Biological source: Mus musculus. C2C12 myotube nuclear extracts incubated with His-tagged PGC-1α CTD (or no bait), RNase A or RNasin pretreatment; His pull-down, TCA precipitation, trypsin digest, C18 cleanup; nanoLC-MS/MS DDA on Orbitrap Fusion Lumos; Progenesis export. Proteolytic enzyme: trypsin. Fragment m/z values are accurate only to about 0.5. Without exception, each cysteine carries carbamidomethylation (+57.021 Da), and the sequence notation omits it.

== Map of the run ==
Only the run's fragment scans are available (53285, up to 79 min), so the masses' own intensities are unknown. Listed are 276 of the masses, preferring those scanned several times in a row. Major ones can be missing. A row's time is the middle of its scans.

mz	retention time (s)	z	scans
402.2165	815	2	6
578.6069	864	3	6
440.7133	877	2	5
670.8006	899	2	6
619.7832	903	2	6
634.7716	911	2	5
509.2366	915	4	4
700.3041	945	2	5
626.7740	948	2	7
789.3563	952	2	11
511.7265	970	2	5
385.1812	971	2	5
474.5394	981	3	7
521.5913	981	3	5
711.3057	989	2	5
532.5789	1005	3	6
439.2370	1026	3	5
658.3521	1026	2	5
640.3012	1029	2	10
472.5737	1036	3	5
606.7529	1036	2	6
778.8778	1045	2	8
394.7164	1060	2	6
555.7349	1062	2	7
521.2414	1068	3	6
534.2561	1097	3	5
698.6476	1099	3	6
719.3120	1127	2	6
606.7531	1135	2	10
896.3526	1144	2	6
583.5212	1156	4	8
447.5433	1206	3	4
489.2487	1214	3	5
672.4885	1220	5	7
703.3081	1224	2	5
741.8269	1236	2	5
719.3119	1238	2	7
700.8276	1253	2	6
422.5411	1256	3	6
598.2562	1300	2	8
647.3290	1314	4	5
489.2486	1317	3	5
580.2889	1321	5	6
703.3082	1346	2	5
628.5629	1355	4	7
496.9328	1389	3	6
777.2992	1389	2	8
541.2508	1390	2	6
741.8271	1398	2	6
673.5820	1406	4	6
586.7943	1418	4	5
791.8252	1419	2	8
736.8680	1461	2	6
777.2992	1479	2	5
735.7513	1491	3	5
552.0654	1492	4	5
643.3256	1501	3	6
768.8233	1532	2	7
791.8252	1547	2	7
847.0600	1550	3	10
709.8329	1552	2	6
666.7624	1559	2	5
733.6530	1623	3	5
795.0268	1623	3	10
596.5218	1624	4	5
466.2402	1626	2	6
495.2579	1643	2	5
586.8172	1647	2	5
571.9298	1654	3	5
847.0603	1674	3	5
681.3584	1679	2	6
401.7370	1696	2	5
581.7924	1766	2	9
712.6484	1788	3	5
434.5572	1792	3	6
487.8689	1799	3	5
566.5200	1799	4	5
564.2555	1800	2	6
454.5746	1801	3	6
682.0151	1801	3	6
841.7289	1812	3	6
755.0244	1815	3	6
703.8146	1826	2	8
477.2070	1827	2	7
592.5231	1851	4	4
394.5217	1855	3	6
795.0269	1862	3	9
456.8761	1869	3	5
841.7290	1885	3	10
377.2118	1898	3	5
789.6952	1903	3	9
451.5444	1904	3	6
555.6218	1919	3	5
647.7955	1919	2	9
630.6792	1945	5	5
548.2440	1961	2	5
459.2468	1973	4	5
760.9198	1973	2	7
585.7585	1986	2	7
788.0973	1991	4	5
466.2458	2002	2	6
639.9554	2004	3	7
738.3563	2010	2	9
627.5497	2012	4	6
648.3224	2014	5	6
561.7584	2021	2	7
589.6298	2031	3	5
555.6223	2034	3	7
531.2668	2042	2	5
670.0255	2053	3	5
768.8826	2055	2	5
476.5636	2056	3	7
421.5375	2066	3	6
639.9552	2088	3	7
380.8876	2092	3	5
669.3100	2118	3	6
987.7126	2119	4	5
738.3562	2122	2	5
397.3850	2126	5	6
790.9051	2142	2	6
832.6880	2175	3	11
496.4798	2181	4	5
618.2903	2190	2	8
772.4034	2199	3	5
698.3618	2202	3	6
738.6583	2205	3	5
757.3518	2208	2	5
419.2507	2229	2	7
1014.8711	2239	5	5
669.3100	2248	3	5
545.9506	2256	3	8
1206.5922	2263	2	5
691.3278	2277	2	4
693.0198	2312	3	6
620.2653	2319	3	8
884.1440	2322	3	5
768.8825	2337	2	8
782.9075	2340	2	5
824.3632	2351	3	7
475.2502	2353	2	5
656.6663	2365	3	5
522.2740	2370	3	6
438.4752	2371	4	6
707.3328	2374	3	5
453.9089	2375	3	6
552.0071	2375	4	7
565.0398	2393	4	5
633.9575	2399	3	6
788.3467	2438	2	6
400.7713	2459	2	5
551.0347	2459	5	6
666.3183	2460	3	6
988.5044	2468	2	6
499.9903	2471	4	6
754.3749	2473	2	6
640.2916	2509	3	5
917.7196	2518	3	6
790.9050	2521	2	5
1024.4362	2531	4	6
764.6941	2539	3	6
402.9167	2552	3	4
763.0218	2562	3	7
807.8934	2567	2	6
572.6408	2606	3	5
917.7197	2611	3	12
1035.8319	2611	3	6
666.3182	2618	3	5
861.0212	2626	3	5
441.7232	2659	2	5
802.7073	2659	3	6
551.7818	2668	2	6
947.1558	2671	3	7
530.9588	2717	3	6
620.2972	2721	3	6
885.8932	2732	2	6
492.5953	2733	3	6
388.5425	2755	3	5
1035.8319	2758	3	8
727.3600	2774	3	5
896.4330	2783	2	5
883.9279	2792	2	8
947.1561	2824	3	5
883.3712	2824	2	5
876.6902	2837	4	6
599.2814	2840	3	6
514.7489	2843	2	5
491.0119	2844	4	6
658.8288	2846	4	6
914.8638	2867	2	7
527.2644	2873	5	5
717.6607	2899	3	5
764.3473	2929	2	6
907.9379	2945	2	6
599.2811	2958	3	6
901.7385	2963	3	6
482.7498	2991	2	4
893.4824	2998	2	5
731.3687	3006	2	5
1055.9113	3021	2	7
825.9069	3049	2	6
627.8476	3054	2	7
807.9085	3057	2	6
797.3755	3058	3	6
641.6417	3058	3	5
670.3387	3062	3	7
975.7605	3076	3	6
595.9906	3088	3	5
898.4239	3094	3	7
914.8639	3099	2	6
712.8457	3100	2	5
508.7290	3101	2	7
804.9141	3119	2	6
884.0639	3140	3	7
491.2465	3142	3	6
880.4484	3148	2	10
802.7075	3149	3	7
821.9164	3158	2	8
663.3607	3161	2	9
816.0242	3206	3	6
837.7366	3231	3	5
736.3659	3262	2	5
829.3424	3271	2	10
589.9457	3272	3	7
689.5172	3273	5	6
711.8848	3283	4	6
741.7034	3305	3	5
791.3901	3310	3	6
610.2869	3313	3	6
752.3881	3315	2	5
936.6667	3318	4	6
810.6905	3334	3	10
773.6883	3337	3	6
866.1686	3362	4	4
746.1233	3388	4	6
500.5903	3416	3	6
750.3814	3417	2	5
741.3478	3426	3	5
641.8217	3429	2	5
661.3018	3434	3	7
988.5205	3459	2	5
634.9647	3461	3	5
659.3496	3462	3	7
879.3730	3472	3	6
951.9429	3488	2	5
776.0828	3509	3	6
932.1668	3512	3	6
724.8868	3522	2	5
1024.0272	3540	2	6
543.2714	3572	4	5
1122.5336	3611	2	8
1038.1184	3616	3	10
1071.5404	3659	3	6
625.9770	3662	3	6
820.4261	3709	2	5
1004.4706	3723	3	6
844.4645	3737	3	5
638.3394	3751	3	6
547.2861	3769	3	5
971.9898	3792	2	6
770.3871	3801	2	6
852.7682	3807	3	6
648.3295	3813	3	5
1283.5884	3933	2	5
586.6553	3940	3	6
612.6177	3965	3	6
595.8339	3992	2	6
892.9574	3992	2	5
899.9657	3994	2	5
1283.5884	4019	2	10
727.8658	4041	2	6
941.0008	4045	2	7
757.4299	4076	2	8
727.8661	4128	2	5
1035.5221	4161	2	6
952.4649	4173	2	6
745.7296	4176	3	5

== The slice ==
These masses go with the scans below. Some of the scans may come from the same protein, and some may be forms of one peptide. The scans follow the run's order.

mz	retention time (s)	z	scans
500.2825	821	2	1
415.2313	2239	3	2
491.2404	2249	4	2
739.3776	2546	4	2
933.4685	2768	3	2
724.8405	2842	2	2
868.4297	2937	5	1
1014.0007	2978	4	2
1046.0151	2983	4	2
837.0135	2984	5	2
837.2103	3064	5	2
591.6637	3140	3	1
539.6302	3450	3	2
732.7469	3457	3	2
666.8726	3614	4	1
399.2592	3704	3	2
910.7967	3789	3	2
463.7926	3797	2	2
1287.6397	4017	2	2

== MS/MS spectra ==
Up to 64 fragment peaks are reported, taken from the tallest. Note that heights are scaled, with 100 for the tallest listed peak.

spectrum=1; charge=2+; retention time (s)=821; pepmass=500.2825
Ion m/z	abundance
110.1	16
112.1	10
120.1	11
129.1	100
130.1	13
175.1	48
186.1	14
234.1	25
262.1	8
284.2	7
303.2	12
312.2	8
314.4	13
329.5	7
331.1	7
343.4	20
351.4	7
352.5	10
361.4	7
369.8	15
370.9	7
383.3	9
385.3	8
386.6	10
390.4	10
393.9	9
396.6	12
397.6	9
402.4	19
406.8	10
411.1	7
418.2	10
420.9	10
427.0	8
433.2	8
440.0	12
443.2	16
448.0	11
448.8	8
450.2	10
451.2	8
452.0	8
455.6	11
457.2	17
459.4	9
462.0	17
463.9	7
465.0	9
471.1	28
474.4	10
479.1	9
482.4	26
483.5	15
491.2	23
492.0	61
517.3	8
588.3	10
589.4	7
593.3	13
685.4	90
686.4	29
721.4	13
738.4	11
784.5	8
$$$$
Best match: QPEKVAATR [low, 50%]
From: Coatomer subunit gamma-1 (Copg1, Q9QZE5), if the peptide is right
What each peak is: y1 = 175.1; y4 = 418.2; parent-H2O++ = 491.2; y5 = 517.3

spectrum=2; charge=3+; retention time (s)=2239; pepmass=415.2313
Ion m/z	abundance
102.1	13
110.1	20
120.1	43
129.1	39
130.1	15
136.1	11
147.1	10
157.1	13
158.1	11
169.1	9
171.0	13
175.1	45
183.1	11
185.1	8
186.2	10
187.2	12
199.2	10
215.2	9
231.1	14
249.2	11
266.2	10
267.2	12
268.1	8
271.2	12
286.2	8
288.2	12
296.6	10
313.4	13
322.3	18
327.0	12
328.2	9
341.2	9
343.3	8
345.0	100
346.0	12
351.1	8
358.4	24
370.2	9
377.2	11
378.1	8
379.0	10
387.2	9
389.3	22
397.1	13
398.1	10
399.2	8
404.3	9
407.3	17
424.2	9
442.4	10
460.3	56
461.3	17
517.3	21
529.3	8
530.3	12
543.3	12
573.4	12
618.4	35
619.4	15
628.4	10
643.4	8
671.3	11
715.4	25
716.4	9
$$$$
Best match: KHEEFIATIR [high, 95%]
From: Zinc finger C2HC domain-containing protein 1A (Zc2hc1a, Q8BJH1)
What each peak is: H immonium = 110.1; F immonium = 120.1; y1-H2O = 157.1; y1 = 175.1; b2-NH3 = 249.2; b2 = 266.2; y2 = 288.2; b3-H2O = 377.2; y3 = 389.3; y4 = 460.3; y4 13C = 461.3; y5 = 573.4; b5 = 671.3

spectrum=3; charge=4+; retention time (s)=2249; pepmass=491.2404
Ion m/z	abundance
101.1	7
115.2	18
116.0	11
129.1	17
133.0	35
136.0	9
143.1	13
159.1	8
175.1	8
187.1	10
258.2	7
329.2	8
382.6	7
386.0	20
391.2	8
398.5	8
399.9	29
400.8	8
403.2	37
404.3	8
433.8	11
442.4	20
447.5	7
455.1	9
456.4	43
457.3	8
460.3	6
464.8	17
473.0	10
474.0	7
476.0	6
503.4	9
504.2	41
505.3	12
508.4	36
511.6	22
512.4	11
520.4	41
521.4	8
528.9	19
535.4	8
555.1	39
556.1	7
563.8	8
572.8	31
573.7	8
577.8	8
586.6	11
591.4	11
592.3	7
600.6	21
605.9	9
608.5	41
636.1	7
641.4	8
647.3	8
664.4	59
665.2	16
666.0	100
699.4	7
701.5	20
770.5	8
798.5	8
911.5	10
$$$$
Best match: KDNRGNLLQCVCTGNGR [very high, 99%]
From: Fibronectin (Fn1, P11276)
What each peak is: a1 = 101.1; y1 = 175.1; y3-NH3 = 329.2; b7++ = 399.9; y4 = 403.2; y4 13C = 404.3; b11+++ = 433.8; b8++ = 456.4; y5 = 504.2; y5 13C = 505.3; b9++ = 520.4; b10-H2O++ = 591.4; b10++ = 600.6; y6-NH3 = 647.3; y6 = 664.4; y6 13C = 665.2; b7 = 798.5; b8 = 911.5

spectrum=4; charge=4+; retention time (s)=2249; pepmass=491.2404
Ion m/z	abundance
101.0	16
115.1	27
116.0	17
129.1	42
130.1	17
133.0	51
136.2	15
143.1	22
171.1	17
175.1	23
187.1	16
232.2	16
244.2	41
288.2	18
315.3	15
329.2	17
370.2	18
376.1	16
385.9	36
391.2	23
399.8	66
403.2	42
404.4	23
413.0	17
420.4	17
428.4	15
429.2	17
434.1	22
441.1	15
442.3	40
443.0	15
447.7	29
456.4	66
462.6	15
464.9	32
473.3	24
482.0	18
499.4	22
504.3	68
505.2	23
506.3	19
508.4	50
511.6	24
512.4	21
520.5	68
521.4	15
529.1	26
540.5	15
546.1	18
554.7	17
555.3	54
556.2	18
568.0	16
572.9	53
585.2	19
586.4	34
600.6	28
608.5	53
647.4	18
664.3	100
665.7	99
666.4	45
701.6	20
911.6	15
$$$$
Same precursor as scan 3 and at about the same time. The peaks in common include that scan's b8, b8++, b9++, b10++, y1, y4, y5 and y6.
Best match: KDNRGNLLQCVCTGNGR [very high, 99%]
From: Fibronectin (Fn1, P11276)
What each peak is: a1 = 101.0; y1 = 175.1; y2 = 232.2; b2 = 244.2; y3-NH3 = 329.2; b7++ = 399.8; y4 = 403.2; b8++ = 456.4; y8++ = 462.6; y5 = 504.3; y5 13C = 505.2; b9++ = 520.5; b10++ = 600.6; y6-NH3 = 647.4; y6 = 664.3; b8 = 911.6

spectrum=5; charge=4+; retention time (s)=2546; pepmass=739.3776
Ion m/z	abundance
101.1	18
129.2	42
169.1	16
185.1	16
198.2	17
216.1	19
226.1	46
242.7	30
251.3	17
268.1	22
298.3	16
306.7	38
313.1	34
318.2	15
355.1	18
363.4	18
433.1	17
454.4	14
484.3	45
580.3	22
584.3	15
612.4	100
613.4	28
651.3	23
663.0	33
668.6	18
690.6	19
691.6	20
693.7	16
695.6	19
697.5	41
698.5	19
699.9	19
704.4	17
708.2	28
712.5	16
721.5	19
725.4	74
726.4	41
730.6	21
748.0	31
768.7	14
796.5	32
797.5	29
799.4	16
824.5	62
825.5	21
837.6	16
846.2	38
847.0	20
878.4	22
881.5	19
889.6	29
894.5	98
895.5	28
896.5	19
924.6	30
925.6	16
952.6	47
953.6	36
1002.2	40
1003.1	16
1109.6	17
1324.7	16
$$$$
Best match: RQAQQIVQPQSPVAVSQSKPGCFDNGK [very high, 99%]
From: Fibronectin (Fn1, P11276)
What each peak is: a1 or y1-H2O = 129.2; b4++ = 242.7; b2-NH3 = 268.1; b5++ = 306.7; y3 = 318.2; b6++ = 363.4; y4 = 433.1; b4 = 484.3; y5 = 580.3; b5 = 612.4; b5 13C = 613.4; y12++ = 663.0; y19+++ = 668.6; a6 = 697.5; y13++ = 712.5; b6 = 725.4; b6 13C = 726.4; y14++ = 748.0; b7 = 824.5; b7 13C = 825.5; y16++ = 846.2; y17++ = 889.6; y8 = 894.5; y8 13C = 895.5; a8 = 924.6; b8 = 952.6; y19++ = 1002.2; y10 = 1109.6; y12 = 1324.7

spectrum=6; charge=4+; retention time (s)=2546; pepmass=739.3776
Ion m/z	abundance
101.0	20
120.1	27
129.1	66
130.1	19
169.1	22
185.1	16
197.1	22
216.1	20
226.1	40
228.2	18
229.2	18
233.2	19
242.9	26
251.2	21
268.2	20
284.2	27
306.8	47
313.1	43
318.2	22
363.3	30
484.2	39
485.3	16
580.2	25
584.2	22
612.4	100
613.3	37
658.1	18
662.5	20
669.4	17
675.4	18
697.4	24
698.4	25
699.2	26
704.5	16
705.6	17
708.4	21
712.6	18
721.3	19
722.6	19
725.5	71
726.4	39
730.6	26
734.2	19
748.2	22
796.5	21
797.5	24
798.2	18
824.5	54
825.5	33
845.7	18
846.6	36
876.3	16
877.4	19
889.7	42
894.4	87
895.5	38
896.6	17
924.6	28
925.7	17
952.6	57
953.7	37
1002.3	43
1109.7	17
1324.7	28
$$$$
Same precursor as scan 5 and at about the same time. Shared peaks include that scan's y5, y8, y10, y12, y13++, y14++, y17++ and y19++.
Best match: RQAQQIVQPQSPVAVSQSKPGCFDNGK [very high, 99%]
From: Fibronectin (Fn1, P11276)
What each peak is: F immonium = 120.1; y1-H2O or a1 = 129.1; b4++ = 242.9; b2-NH3 = 268.2; b5++ = 306.8; y3 = 318.2; b6++ = 363.3; b4 = 484.2; b4 13C = 485.3; y5 = 580.2; b5 = 612.4; b5 13C = 613.3; a6 = 697.4; b6-NH3 = 708.4; y13++ = 712.6; b6 = 725.5; b6 13C = 726.4; y14++ = 748.2; a7 = 796.5; y15++ or y7 = 797.5; b7 = 824.5; b7 13C = 825.5; y8-H2O = 876.3; y8-NH3 = 877.4; y17++ = 889.7; y8 = 894.4; y8 13C = 895.5; a8 = 924.6; b8 = 952.6; y19++ = 1002.3; y10 = 1109.7; y12 = 1324.7

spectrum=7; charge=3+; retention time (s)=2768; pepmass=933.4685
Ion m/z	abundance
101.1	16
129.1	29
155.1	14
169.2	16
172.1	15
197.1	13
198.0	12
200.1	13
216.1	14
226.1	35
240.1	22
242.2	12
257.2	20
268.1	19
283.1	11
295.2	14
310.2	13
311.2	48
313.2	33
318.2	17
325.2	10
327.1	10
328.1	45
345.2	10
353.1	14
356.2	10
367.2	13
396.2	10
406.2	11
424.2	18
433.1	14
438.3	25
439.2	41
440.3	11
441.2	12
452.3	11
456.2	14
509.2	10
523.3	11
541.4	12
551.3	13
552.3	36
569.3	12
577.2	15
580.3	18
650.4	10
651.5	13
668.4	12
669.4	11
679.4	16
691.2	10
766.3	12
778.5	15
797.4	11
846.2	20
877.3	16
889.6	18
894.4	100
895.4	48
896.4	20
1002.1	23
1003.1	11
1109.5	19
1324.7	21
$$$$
Relative to scan 5, the neutral mass is about 156.10 Da lighter. The peaks in common include scan 5's y3, y5, y8, y10, y12, y16++ and y17++. Shifted by that mass: that scan's b4 to 328.1 (b3 here), b5 to 456.2 (b4 here), b6 to 569.3 (b5 here), b7 to 668.4 (b6 here).
Best match: QAQQIVQPQSPVAVSQSKPGCFDNGK [very high, 99%]
From: Fibronectin (Fn1, P11276)
What each peak is: a1 = 101.1; y1-H2O = 129.1; a2 = 172.1; b2 = 200.1; b3-H2O = 310.2; b3-NH3 = 311.2; y3 = 318.2; b3 = 328.1; b4-H2O = 438.3; b4-NH3 = 439.2; b4-NH3 13C = 440.3; b4 = 456.2; a5 = 541.4; b5-H2O = 551.3; b5-NH3 = 552.3; b5 = 569.3; y5 = 580.3; b6-H2O = 650.4; b6 = 668.4; b13-H2O++ = 679.4; b7-H2O = 778.5; y7 or y15++ = 797.4; y16++ = 846.2; y8-NH3 = 877.3; y17++ = 889.6; y8 = 894.4; y8 13C = 895.4; y10 = 1109.5; y12 = 1324.7

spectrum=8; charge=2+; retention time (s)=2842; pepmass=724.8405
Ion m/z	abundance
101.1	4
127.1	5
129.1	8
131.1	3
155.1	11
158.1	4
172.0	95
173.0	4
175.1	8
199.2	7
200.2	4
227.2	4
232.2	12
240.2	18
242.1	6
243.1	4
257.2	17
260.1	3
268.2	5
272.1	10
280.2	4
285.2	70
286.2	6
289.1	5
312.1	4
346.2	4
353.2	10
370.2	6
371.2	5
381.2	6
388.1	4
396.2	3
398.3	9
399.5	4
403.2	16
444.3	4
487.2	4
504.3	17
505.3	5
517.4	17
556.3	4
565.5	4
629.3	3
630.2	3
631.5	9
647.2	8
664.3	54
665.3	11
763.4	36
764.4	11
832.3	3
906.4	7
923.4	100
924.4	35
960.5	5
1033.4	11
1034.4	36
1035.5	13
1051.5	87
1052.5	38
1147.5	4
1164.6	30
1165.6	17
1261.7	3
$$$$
Against scan 3, the neutral mass is about 513.27 Da lighter. Shared peaks include that scan's y1, y4, y5 and y6. Shifted by that mass: that scan's b7 to 285.2 (b3 here), b8 to 398.3 (b4 here).
Best match: GNLLQCVCTGNGR [very high, 99%]
From: Fibronectin (Fn1, P11276)
What each peak is: b2-NH3 = 155.1; y1-NH3 = 158.1; b2 = 172.0; y1 = 175.1; y2 = 232.2; a3 = 257.2; b3-NH3 = 268.2; b3 = 285.2; y3 = 346.2; b4-NH3 = 381.2; b4 = 398.3; y4 = 403.2; y5-NH3 = 487.2; y5 = 504.3; y5 13C = 505.3; y9-H2O++ = 517.4; y6-NH3 = 647.2; y6 = 664.3; y6 13C = 665.3; y7 = 763.4; y7 13C = 764.4; y8-NH3 = 906.4; y8 = 923.4; y8 13C = 924.4; y9-H2O = 1033.4; y9-NH3 = 1034.4; y9-NH3 13C = 1035.5; y9 = 1051.5; y9 13C = 1052.5; y10-NH3 = 1147.5; y10 = 1164.6; y10 13C = 1165.6

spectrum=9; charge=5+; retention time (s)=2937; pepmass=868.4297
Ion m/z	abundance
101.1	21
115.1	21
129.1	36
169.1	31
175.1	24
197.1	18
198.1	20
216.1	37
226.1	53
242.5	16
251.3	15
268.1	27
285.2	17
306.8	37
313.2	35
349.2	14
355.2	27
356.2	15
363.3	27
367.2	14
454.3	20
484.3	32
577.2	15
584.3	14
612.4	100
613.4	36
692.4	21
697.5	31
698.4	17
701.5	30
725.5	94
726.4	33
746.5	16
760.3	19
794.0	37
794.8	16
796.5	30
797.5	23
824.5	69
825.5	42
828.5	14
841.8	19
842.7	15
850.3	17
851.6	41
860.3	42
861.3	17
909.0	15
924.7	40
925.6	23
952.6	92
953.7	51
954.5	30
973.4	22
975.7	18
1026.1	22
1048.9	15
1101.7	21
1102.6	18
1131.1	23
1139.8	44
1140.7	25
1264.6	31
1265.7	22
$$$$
Relative to scan 5, the neutral mass is about 1383.63 Da heavier. The peaks in common include that scan's b4, b5, b5++, b6, b6++, b7 and b8.
Best match: RQAQQIVQPQSPVAVSQSKPGCFDN(+0.98)GKHYQINQQWER [high, 90%]
From: Fibronectin (Fn1, P11276)
What each peak is: a1 = 129.1; y1 = 175.1; b2-NH3 = 268.1; b2 = 285.2; b5++ = 306.8; b6++ = 363.3; b4 = 484.3; a5 = 584.3; b5 = 612.4; b5 13C = 613.4; a6 = 697.5; y10++ = 701.5; b6 = 725.5; b6 13C = 726.4; y5 = 746.5; y18+++ = 760.3; y12++ = 794.0; a7 = 796.5; b7 = 824.5; b7 13C = 825.5; y13++ = 851.6; y6 = 860.3; y6 13C = 861.3; y14++ = 909.0; b8 = 952.6; b8 13C = 953.7; y7 = 973.4; y8 = 1101.7; y8 13C = 1102.6; y18++ = 1139.8; y9 = 1264.6; y9 13C = 1265.7

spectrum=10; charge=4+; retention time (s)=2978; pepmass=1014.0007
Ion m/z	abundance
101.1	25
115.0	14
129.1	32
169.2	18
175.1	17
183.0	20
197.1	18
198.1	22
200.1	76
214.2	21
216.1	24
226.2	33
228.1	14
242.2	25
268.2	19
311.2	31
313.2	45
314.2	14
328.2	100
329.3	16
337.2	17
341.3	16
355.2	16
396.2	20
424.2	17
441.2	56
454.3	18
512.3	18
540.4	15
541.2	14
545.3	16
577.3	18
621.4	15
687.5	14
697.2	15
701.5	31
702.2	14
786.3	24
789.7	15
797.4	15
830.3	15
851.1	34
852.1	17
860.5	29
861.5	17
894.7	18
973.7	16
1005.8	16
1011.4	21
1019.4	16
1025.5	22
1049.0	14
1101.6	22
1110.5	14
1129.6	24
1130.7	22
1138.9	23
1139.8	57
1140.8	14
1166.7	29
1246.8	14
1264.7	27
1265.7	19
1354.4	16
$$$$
Compared with scan 9, this peptide measures about 285.14 Da lighter. Recurring here: that scan's y1, y6, y8, y9, y10++ and y13++.
Best match: AQQIVQPQSPVAVSQSKPGCFDNGKHYQINQQWER [high, 90%]
From: Fibronectin (Fn1, P11276)
What each peak is: y1 = 175.1; b2 = 200.1; b3-NH3 = 311.2; b3 = 328.2; b4-NH3 = 424.2; b4 = 441.2; a5 = 512.3; b5 = 540.4; y10++ = 701.5; y13++ = 851.1; y6 = 860.5; y6 13C = 861.5; y26+++ = 1025.5; y8 = 1101.6; y18++ = 1138.9; y20++ = 1246.8; y9 = 1264.7; y9 13C = 1265.7; y22++ = 1354.4

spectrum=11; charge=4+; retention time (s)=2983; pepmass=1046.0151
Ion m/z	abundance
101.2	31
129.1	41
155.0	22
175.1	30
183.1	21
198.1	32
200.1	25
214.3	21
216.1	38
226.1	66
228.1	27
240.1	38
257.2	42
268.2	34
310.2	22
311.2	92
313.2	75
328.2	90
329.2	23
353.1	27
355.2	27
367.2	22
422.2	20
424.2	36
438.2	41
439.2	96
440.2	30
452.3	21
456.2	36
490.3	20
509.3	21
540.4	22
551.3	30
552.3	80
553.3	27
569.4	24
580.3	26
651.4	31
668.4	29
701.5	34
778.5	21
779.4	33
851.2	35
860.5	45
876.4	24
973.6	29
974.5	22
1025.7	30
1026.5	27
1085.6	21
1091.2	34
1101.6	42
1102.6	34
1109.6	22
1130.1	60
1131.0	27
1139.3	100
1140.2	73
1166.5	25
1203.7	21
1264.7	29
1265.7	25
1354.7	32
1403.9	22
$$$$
Compared with scan 10, this peptide measures about 128.06 Da heavier. Shared peaks include scan 10's y1, y6, y8, y9, y10++, y13++ and y18++. Shifted by that mass: scan 10's b2 to 328.2 (b3 here), b3 to 456.2 (b4 here), b4 to 569.4 (b5 here), b5 to 668.4 (b6 here).
Best match: QAQQIVQPQSPVAVSQSKPGCFDNGKHYQINQQWER [high, 90%]
From: Fibronectin (Fn1, P11276)
What each peak is: a1 = 101.2; y1 = 175.1; b2-NH3 = 183.1; b2 = 200.1; b3 = 328.2; b4-H2O = 438.2; b4 = 456.2; y3 = 490.3; b5-H2O or y8++ = 551.3; b5 = 569.4; b6 = 668.4; y10++ = 701.5; b7-H2O = 778.5; y13++ = 851.2; y6 = 860.5; b8-NH3 = 876.4; y7 = 973.6; y7 13C = 974.5; y8 = 1101.6; y8 13C = 1102.6; y18++ = 1139.3; y9 = 1264.7; y9 13C = 1265.7; y23++ = 1403.9

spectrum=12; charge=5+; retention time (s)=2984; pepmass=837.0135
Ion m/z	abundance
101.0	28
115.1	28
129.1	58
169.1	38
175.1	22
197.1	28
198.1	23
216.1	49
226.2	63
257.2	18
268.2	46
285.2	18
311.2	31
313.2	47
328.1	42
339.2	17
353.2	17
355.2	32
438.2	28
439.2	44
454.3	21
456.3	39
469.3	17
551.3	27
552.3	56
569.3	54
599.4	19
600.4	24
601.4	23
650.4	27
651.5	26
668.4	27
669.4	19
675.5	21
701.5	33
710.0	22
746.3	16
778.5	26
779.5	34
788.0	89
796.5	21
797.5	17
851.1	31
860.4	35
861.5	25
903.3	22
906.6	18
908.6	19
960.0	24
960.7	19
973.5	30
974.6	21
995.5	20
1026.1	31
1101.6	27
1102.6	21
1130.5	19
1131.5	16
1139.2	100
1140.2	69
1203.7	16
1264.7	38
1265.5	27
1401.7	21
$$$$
The same neutral mass as scan 11, in a different charge state and at about the same time. The peaks in common include scan 11's y1, y6, y7, y8, y9, y10++, y13++ and y18++.
Best match: QAQQIVQPQSPVAVSQSKPGCFDNGKHYQINQQWER [high, 90%]
From: Fibronectin (Fn1, P11276)
What each peak is: a1 or b2++ = 101.0; y1 = 175.1; b5++ = 285.2; b3-NH3 = 311.2; b3 = 328.1; b4-H2O = 438.2; b4 = 456.3; b5-H2O or y8++ = 551.3; b5-NH3 = 552.3; b5 = 569.3; y4-H2O = 600.4; b6-H2O = 650.4; b6 = 668.4; y10++ = 701.5; y5 = 746.3; b7-H2O = 778.5; b7 = 796.5; y13++ = 851.1; y6 = 860.4; y6 13C = 861.5; y22+++ = 903.3; y14++ = 908.6; y24+++ = 960.0; y7 = 973.5; y7 13C = 974.6; y8 = 1101.6; y8 13C = 1102.6; y18++ = 1139.2; y9 = 1264.7; y9 13C = 1265.5; y10 = 1401.7

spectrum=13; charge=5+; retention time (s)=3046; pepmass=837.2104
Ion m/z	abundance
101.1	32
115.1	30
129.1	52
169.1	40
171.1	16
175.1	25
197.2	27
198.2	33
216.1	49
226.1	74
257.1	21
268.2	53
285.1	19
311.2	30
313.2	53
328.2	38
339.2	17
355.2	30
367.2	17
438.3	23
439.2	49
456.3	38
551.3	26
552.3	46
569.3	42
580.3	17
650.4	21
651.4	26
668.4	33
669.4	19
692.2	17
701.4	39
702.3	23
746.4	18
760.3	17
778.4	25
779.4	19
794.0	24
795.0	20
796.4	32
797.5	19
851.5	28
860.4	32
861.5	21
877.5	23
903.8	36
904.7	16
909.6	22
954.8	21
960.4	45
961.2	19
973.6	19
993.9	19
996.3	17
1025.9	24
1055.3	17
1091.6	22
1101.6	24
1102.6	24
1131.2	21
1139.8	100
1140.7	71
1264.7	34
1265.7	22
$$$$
Against scan 11, this peptide measures about 0.98 Da heavier. Recurring here: scan 11's b6, y1, y6, y7, y8, y9, y10++ and y13++.
Best match: QAQQIVQPQSPVAVSQSKPGCFDN(+0.98)GKHYQINQQWER [high, 95%]
From: Fibronectin (Fn1, P11276)
What each peak is: a1 = 101.1; y1 = 175.1; b3-NH3 = 311.2; b3 = 328.2; b4-H2O = 438.3; b4-NH3 = 439.2; b4 = 456.3; b5-H2O or y8++ = 551.3; b5-NH3 = 552.3; b5 = 569.3; b6-H2O = 650.4; b6-NH3 = 651.4; b6 = 668.4; b6 13C = 669.4; y10++ = 701.4; y5 = 746.4; y18+++ = 760.3; b7-H2O = 778.4; y12++ = 794.0; b7 = 796.4; b7 13C = 797.5; y13++ = 851.5; y6 = 860.4; y6 13C = 861.5; y22+++ = 903.8; y24+++ = 960.4; y7 = 973.6; y26+++ = 1025.9; y8 = 1101.6; y18++ = 1139.8; y9 = 1264.7; y9 13C = 1265.7

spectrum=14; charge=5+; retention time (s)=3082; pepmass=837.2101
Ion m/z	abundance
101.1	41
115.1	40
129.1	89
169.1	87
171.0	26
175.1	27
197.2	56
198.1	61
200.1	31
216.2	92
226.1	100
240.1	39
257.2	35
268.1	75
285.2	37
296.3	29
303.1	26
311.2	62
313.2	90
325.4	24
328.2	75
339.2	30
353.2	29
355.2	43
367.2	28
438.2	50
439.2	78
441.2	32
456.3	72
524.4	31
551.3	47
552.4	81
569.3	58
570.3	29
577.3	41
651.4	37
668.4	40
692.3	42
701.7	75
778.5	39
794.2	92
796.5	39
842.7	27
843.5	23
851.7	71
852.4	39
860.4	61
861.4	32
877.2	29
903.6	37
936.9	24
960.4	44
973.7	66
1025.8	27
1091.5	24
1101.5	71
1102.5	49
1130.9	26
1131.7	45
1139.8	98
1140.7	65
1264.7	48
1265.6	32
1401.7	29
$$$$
The same precursor as scan 13. Shared peaks include scan 13's y1, y6, y8, y9, y18++, y22+++, y24+++ and y26+++.
Best match: QAQQIVQPQSPVAVSQSKPGCFDN(+0.98)GKHYQINQQWER [high, 90%]
From: Fibronectin (Fn1, P11276)
What each peak is: a1 = 101.1; y1 = 175.1; b2 = 200.1; b3 = 328.2; b4-H2O = 438.2; b4 = 456.3; b5-H2O or y8++ = 551.3; b5 = 569.3; b5 13C = 570.3; b6-NH3 = 651.4; b6 = 668.4; b7-H2O = 778.5; b7 = 796.5; y6 = 860.4; y6 13C = 861.4; y22+++ = 903.6; y24+++ = 960.4; y7 or b27+++ = 973.7; y26+++ = 1025.8; y8 = 1101.5; y8 13C = 1102.5; y18-NH3++ or y18-H2O++ = 1130.9; y18++ = 1139.8; y9 = 1264.7; y9 13C = 1265.6; y10 = 1401.7

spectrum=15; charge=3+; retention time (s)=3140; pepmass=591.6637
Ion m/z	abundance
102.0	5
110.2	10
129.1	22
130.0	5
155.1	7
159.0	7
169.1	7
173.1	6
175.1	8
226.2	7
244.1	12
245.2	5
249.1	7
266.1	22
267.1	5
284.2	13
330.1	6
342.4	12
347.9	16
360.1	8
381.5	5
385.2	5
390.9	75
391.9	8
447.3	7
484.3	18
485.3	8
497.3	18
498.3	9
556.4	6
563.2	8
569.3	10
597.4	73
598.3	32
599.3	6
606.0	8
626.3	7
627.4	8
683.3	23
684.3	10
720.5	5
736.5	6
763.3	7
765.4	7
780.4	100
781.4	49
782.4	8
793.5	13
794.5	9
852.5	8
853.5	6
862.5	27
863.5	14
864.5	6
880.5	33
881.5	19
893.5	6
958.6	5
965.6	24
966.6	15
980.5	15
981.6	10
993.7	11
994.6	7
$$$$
Best match: RVEVLPVSLPGEHGQR [very high, 99%]
From: Fibronectin (Fn1, P11276)
What each peak is: H immonium = 110.2; a1 = 129.1; y1 = 175.1; y6++ = 342.4; b6++ = 347.9; y3 = 360.1; b3 = 385.2; y7++ = 390.9; y8++ = 447.3; b4 = 484.3; b4 13C = 485.3; y4 = 497.3; b5 = 597.4; b5 13C = 598.3; y5 = 626.3; y6 = 683.3; y6 13C = 684.3; y7-NH3 = 763.3; y7 = 780.4; y7 13C = 781.4; b7 = 793.5; b7 13C = 794.5; b8-H2O = 862.5; b8-H2O 13C = 863.5; b8 = 880.5; b8 13C = 881.5; y8 = 893.5; y9 = 980.5; y9 13C = 981.6; b9 = 993.7; b9 13C = 994.6

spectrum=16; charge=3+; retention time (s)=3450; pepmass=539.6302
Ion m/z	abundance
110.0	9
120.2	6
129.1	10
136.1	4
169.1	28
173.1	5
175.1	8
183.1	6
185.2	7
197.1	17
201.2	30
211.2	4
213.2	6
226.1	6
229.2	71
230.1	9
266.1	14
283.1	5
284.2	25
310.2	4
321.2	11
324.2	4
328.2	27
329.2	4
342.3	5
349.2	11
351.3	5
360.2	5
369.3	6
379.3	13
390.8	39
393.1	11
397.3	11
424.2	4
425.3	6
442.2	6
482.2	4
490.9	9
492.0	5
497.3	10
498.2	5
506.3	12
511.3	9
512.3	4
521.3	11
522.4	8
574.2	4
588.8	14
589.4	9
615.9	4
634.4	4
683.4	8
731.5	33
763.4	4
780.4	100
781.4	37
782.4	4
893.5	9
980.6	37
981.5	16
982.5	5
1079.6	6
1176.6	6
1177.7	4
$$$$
Compared with scan 15, this peptide measures about 156.10 Da lighter. Shared peaks include scan 15's y1, y3, y4, y6, y7, y7++, y8 and y9. Moved by the same mass: scan 15's b3 to 229.2 (b2 here), b4 to 328.2 (b3 here).
Best match: VEVLPVSLPGEHGQR [very high, 99%]
From: Fibronectin (Fn1, P11276)
What each peak is: H immonium = 110.0; y1 = 175.1; a2 = 201.2; b2-H2O = 211.2; b2 = 229.2; b3-H2O = 310.2; b3 = 328.2; y3 = 360.2; y7++ = 390.8; y11+++ = 393.1; y9++ = 490.9; y4 = 497.3; b5-NH3 = 521.3; y11++ = 588.8; y6 = 683.4; y7-NH3 = 763.4; y7 = 780.4; y7 13C = 781.4; y8 = 893.5; y9 = 980.6; y9 13C = 981.5; y10 = 1079.6; y11 = 1176.6; y11 13C = 1177.7

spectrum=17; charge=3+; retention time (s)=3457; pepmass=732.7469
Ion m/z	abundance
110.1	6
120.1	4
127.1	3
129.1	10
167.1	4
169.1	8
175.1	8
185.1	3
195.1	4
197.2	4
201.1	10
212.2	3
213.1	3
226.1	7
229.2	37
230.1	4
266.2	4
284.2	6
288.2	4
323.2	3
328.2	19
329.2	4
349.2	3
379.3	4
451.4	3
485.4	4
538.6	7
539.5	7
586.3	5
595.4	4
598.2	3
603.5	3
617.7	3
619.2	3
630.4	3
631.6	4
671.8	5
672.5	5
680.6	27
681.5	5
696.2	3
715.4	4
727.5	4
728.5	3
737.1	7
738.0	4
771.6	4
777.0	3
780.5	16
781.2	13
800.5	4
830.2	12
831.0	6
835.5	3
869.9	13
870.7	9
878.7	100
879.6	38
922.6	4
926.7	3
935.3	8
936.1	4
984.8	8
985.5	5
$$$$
Compared with scan 16, this peptide measures about 579.35 Da heavier. Recurring here: that scan's b2, b3 and y1. Shifted by that mass, divided by the ion's charge: that scan's y7++ to 680.6 (y12++ here), y9++ to 780.5 (y14++ here), y11++ to 878.7 (y16++ here).
Best match: VEVLPVSLPGEHGQRLPVNR [very high, 99%]
From: Fibronectin (Fn1, P11276)
What each peak is: H immonium = 110.1; y1 = 175.1; a2 = 201.1; b2 = 229.2; b3 = 328.2; y4 = 485.4; y10++ = 603.5; y12++ = 680.6; y13++ = 737.1; y14++ = 780.5; y15++ = 830.2; y16-H2O++ or y16-NH3++ = 869.9; y16++ = 878.7; y17++ = 935.3; y18++ = 984.8

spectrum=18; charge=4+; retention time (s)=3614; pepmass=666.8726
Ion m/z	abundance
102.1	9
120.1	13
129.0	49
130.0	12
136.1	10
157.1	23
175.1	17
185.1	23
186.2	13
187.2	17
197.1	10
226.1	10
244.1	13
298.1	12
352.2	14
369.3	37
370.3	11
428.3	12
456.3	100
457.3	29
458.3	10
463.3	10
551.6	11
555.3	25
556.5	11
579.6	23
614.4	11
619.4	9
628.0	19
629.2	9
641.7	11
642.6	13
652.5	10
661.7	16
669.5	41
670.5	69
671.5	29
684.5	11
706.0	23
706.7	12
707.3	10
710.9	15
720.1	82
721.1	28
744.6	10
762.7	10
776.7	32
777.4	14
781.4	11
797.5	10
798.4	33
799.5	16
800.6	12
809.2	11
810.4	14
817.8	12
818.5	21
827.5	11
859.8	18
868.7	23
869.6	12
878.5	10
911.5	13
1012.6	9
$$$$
Best match: ALKDTLTSRPAQGVITTLENVSPPR [very high, 99%]
From: Fibronectin (Fn1, P11276)
What each peak is: y1 = 175.1; b2 = 185.1; y3-NH3 = 352.2; y3 = 369.3; y3 13C = 370.3; y4 = 456.3; y4 13C = 457.3; y5 = 555.3; y5 13C = 556.5; y6 = 669.5; b13++ = 670.5; b14-H2O++ = 710.9; b14++ = 720.1; b15++ = 776.7; y7-NH3 = 781.4; y7 = 798.4; y7 13C = 799.5; y8 = 911.5; y9 = 1012.6

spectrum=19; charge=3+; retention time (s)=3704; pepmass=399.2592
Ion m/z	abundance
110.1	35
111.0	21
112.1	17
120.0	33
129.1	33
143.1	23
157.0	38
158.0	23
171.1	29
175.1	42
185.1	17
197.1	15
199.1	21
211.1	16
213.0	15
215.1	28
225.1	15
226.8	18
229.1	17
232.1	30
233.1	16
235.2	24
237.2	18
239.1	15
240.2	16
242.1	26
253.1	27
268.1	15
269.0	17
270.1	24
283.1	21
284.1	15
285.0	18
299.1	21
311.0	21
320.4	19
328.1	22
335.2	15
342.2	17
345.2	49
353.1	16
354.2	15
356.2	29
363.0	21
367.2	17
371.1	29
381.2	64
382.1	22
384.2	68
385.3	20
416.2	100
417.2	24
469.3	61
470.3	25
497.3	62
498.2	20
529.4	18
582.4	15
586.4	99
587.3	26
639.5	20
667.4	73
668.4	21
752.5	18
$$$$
Best match: IRNLLGLALGR [very high, 99%]
From: Ribonuclease P protein subunit p25-like protein (Rpp25l, Q99JH1)
What each peak is: y1-H2O = 157.0; y1 = 175.1; y2-NH3 = 215.1; y2 = 232.1; b2 = 270.1; y3-NH3 = 328.1; y3 = 345.2; a3 = 356.2; b3-NH3 = 367.2; b3 = 384.2; b3 13C = 385.3; y4 = 416.2; y4 13C = 417.2; b4 = 497.3; b4 13C = 498.2; y5 = 529.4; y6 = 586.4; y6 13C = 587.3; b6 = 667.4; b6 13C = 668.4

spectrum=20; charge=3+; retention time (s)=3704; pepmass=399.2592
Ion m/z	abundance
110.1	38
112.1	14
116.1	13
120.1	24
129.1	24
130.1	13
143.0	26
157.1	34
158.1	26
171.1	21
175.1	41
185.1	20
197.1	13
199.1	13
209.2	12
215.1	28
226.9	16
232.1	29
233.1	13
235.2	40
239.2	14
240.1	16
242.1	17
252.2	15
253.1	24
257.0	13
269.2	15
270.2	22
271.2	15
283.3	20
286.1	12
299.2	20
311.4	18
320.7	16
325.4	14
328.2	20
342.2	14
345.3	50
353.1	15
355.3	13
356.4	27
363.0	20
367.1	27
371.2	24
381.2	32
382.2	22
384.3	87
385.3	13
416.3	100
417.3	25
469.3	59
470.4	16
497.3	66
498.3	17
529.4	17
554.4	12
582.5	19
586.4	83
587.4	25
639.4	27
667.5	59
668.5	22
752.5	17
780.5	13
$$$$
Same precursor as scan 19 and at about the same time. Shared peaks include scan 19's b4, b6, y1, y2, y3, y4, y5 and y6.
Best match: IRNLLGLALGR [very high, 99%]
From: Ribonuclease P protein subunit p25-like protein (Rpp25l, Q99JH1)
What each peak is: y1-H2O = 157.1; y1 = 175.1; y2 = 232.1; b2-H2O = 252.2; b2 = 270.2; y3-NH3 = 328.2; y3 = 345.3; b3 = 384.3; b3 13C = 385.3; y4 = 416.3; y4 13C = 417.3; a4 = 469.3; b4 = 497.3; b4 13C = 498.3; y5 = 529.4; y6 = 586.4; y6 13C = 587.4; b6 = 667.5; b6 13C = 668.5; b7 = 780.5

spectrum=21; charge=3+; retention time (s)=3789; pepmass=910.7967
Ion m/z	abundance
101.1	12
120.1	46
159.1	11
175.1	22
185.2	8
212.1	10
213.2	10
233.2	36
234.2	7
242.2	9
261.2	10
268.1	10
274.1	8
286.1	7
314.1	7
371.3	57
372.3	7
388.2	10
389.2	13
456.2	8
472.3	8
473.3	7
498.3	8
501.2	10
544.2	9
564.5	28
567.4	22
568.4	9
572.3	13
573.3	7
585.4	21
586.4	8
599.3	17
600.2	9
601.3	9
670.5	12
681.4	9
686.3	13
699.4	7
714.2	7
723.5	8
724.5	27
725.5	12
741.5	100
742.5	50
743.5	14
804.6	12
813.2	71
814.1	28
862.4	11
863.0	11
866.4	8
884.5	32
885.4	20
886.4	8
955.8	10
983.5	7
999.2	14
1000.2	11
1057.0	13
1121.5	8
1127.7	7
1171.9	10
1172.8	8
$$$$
Best match: FLQTEDSWVPTSPDTGLDPLTVRR [very high, 99%]
From: Ribonuclease P protein subunit p25-like protein (Rpp25l, Q99JH1)
What each peak is: F immonium = 120.1; W immonium = 159.1; y1 = 175.1; a2 = 233.2; b2 = 261.2; y2-NH3 = 314.1; y6++ or b3-H2O = 371.3; b3 = 389.2; b4-H2O = 472.3; y10++ = 564.5; y12++ = 670.5; y13++ = 714.2; y6-H2O = 723.5; y6-NH3 = 724.5; y6-NH3 13C = 725.5; y6 = 741.5; y6 13C = 742.5; y15++ = 813.2; y16++ = 862.4; y17++ = 955.8; y18++ = 999.2; y19++ = 1057.0; y20++ = 1121.5; y10 = 1127.7; y21++ = 1171.9

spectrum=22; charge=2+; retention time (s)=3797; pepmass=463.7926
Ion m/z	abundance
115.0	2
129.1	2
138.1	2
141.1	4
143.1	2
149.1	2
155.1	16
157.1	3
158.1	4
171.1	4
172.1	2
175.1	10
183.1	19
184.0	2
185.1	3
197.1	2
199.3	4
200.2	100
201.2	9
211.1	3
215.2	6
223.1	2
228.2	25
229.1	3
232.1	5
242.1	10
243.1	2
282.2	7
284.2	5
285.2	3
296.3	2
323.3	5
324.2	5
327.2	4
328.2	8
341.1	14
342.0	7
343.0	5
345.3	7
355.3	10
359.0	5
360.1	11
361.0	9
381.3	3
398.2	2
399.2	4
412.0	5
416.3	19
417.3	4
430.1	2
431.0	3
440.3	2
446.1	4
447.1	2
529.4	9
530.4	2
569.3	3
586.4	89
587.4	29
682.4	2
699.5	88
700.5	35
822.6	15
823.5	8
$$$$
Against scan 19, this peptide measures about 269.19 Da lighter. Shared peaks include that scan's y1, y2, y3, y4, y5 and y6. Shifted by that mass: scan 19's b4 to 228.2 (b2 here), b6 to 398.2 (b4 here).
Best match: NLLGLALGR [very high, 99%]
From: Ribonuclease P protein subunit p25-like protein (Rpp25l, Q99JH1)
What each peak is: y1-H2O = 157.1; y1 = 175.1; a2 = 200.2; b2-NH3 = 211.1; y2-NH3 = 215.2; b2 = 228.2; y2 = 232.1; b3-H2O = 323.3; y3-H2O = 327.2; y3-NH3 = 328.2; b3 = 341.1; y3 = 345.3; b4-NH3 = 381.3; b4 = 398.2; y4-NH3 = 399.2; y4 = 416.3; y4 13C = 417.3; y5 = 529.4; y5 13C = 530.4; y6-NH3 = 569.3; y6 = 586.4; y6 13C = 587.4; y7-NH3 = 682.4; y7 = 699.5; y7 13C = 700.5

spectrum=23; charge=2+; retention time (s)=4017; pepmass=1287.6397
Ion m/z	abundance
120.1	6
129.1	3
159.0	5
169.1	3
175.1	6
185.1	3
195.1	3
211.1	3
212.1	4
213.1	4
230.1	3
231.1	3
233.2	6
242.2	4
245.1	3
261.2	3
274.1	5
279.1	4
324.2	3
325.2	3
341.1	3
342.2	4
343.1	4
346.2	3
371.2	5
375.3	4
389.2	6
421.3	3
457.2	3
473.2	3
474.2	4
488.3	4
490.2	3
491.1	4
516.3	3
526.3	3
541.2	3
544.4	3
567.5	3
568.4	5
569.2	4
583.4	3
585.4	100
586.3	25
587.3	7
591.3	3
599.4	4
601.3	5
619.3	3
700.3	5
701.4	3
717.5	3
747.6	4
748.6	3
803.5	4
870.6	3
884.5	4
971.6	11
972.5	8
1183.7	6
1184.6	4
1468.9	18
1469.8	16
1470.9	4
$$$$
Against scan 21, this peptide measures about 156.10 Da lighter. The peaks in common include that scan's b2, b3 and y1. Shifted by that mass: scan 21's y6 to 585.4 (y5 here), y10 to 971.6 (y9 here).
Best match: FLQTEDSWVPTSPDTGLDPLTVR [very high, 99%]
From: Ribonuclease P protein subunit p25-like protein (Rpp25l, Q99JH1)
What each peak is: W immonium = 159.0; y1 = 175.1; a2 = 233.2; b2 = 261.2; y2 = 274.1; b3-H2O = 371.2; y3 = 375.3; b3 = 389.2; b4-NH3 = 473.2; y4 = 488.3; b4 = 490.2; y5-NH3 = 568.4; y5 = 585.4; y5 13C = 586.3; a5 = 591.3; b5-H2O = 601.3; b5 = 619.3; y6 = 700.3; b7-H2O = 803.5; y8 = 870.6; y9 = 971.6; y9 13C = 972.5; y11 = 1183.7; y11 13C = 1184.6; y14 = 1468.9; y14 13C = 1469.8

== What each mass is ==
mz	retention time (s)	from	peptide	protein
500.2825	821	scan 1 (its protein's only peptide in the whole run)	QPEKVAATR (uncertain)	Copg1, if the peptide is right (rests on one peptide)
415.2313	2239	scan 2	KHEEFIATIR	Zc2hc1a
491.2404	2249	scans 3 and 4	KDNRGNLLQCVCTGNGR	Fn1
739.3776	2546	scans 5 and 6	RQAQQIVQPQSPVAVSQSKPGCFDNGK	Fn1
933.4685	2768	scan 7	QAQQIVQPQSPVAVSQSKPGCFDNGK	Fn1
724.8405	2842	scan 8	GNLLQCVCTGNGR	Fn1
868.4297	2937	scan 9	RQAQQIVQPQSPVAVSQSKPGCFDN(+0.98)GKHYQINQQWER	Fn1
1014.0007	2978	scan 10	AQQIVQPQSPVAVSQSKPGCFDNGKHYQINQQWER	Fn1
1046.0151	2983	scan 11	QAQQIVQPQSPVAVSQSKPGCFDNGKHYQINQQWER	Fn1
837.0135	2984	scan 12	QAQQIVQPQSPVAVSQSKPGCFDNGKHYQINQQWER	Fn1
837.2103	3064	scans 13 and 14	QAQQIVQPQSPVAVSQSKPGCFDN(+0.98)GKHYQINQQWER	Fn1
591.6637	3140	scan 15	RVEVLPVSLPGEHGQR	Fn1
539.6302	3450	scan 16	VEVLPVSLPGEHGQR	Fn1
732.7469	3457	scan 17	VEVLPVSLPGEHGQRLPVNR	Fn1
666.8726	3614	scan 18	ALKDTLTSRPAQGVITTLENVSPPR	Fn1
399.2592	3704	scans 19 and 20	IRNLLGLALGR	Rpp25l
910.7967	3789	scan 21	FLQTEDSWVPTSPDTGLDPLTVRR	Rpp25l
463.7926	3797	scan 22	NLLGLALGR	Rpp25l
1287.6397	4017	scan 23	FLQTEDSWVPTSPDTGLDPLTVR	Rpp25l

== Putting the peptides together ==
- Scans 3, 4, 5, 6, 7, 8, 9, 10, 11, 12, 13, 14, 15, 16, 17 and 18: 11 peptides of Fibronectin (Fn1, P11276). These scans cover residues 32-68, 250-266, 937-957 and 1884-1908 of its 2477 residues.
- Scans 19, 20, 21, 22 and 23: 4 peptides of Ribonuclease P protein subunit p25-like protein (Rpp25l, Q99JH1). These scans cover residues 36-46 and 89-112 of its 163 residues.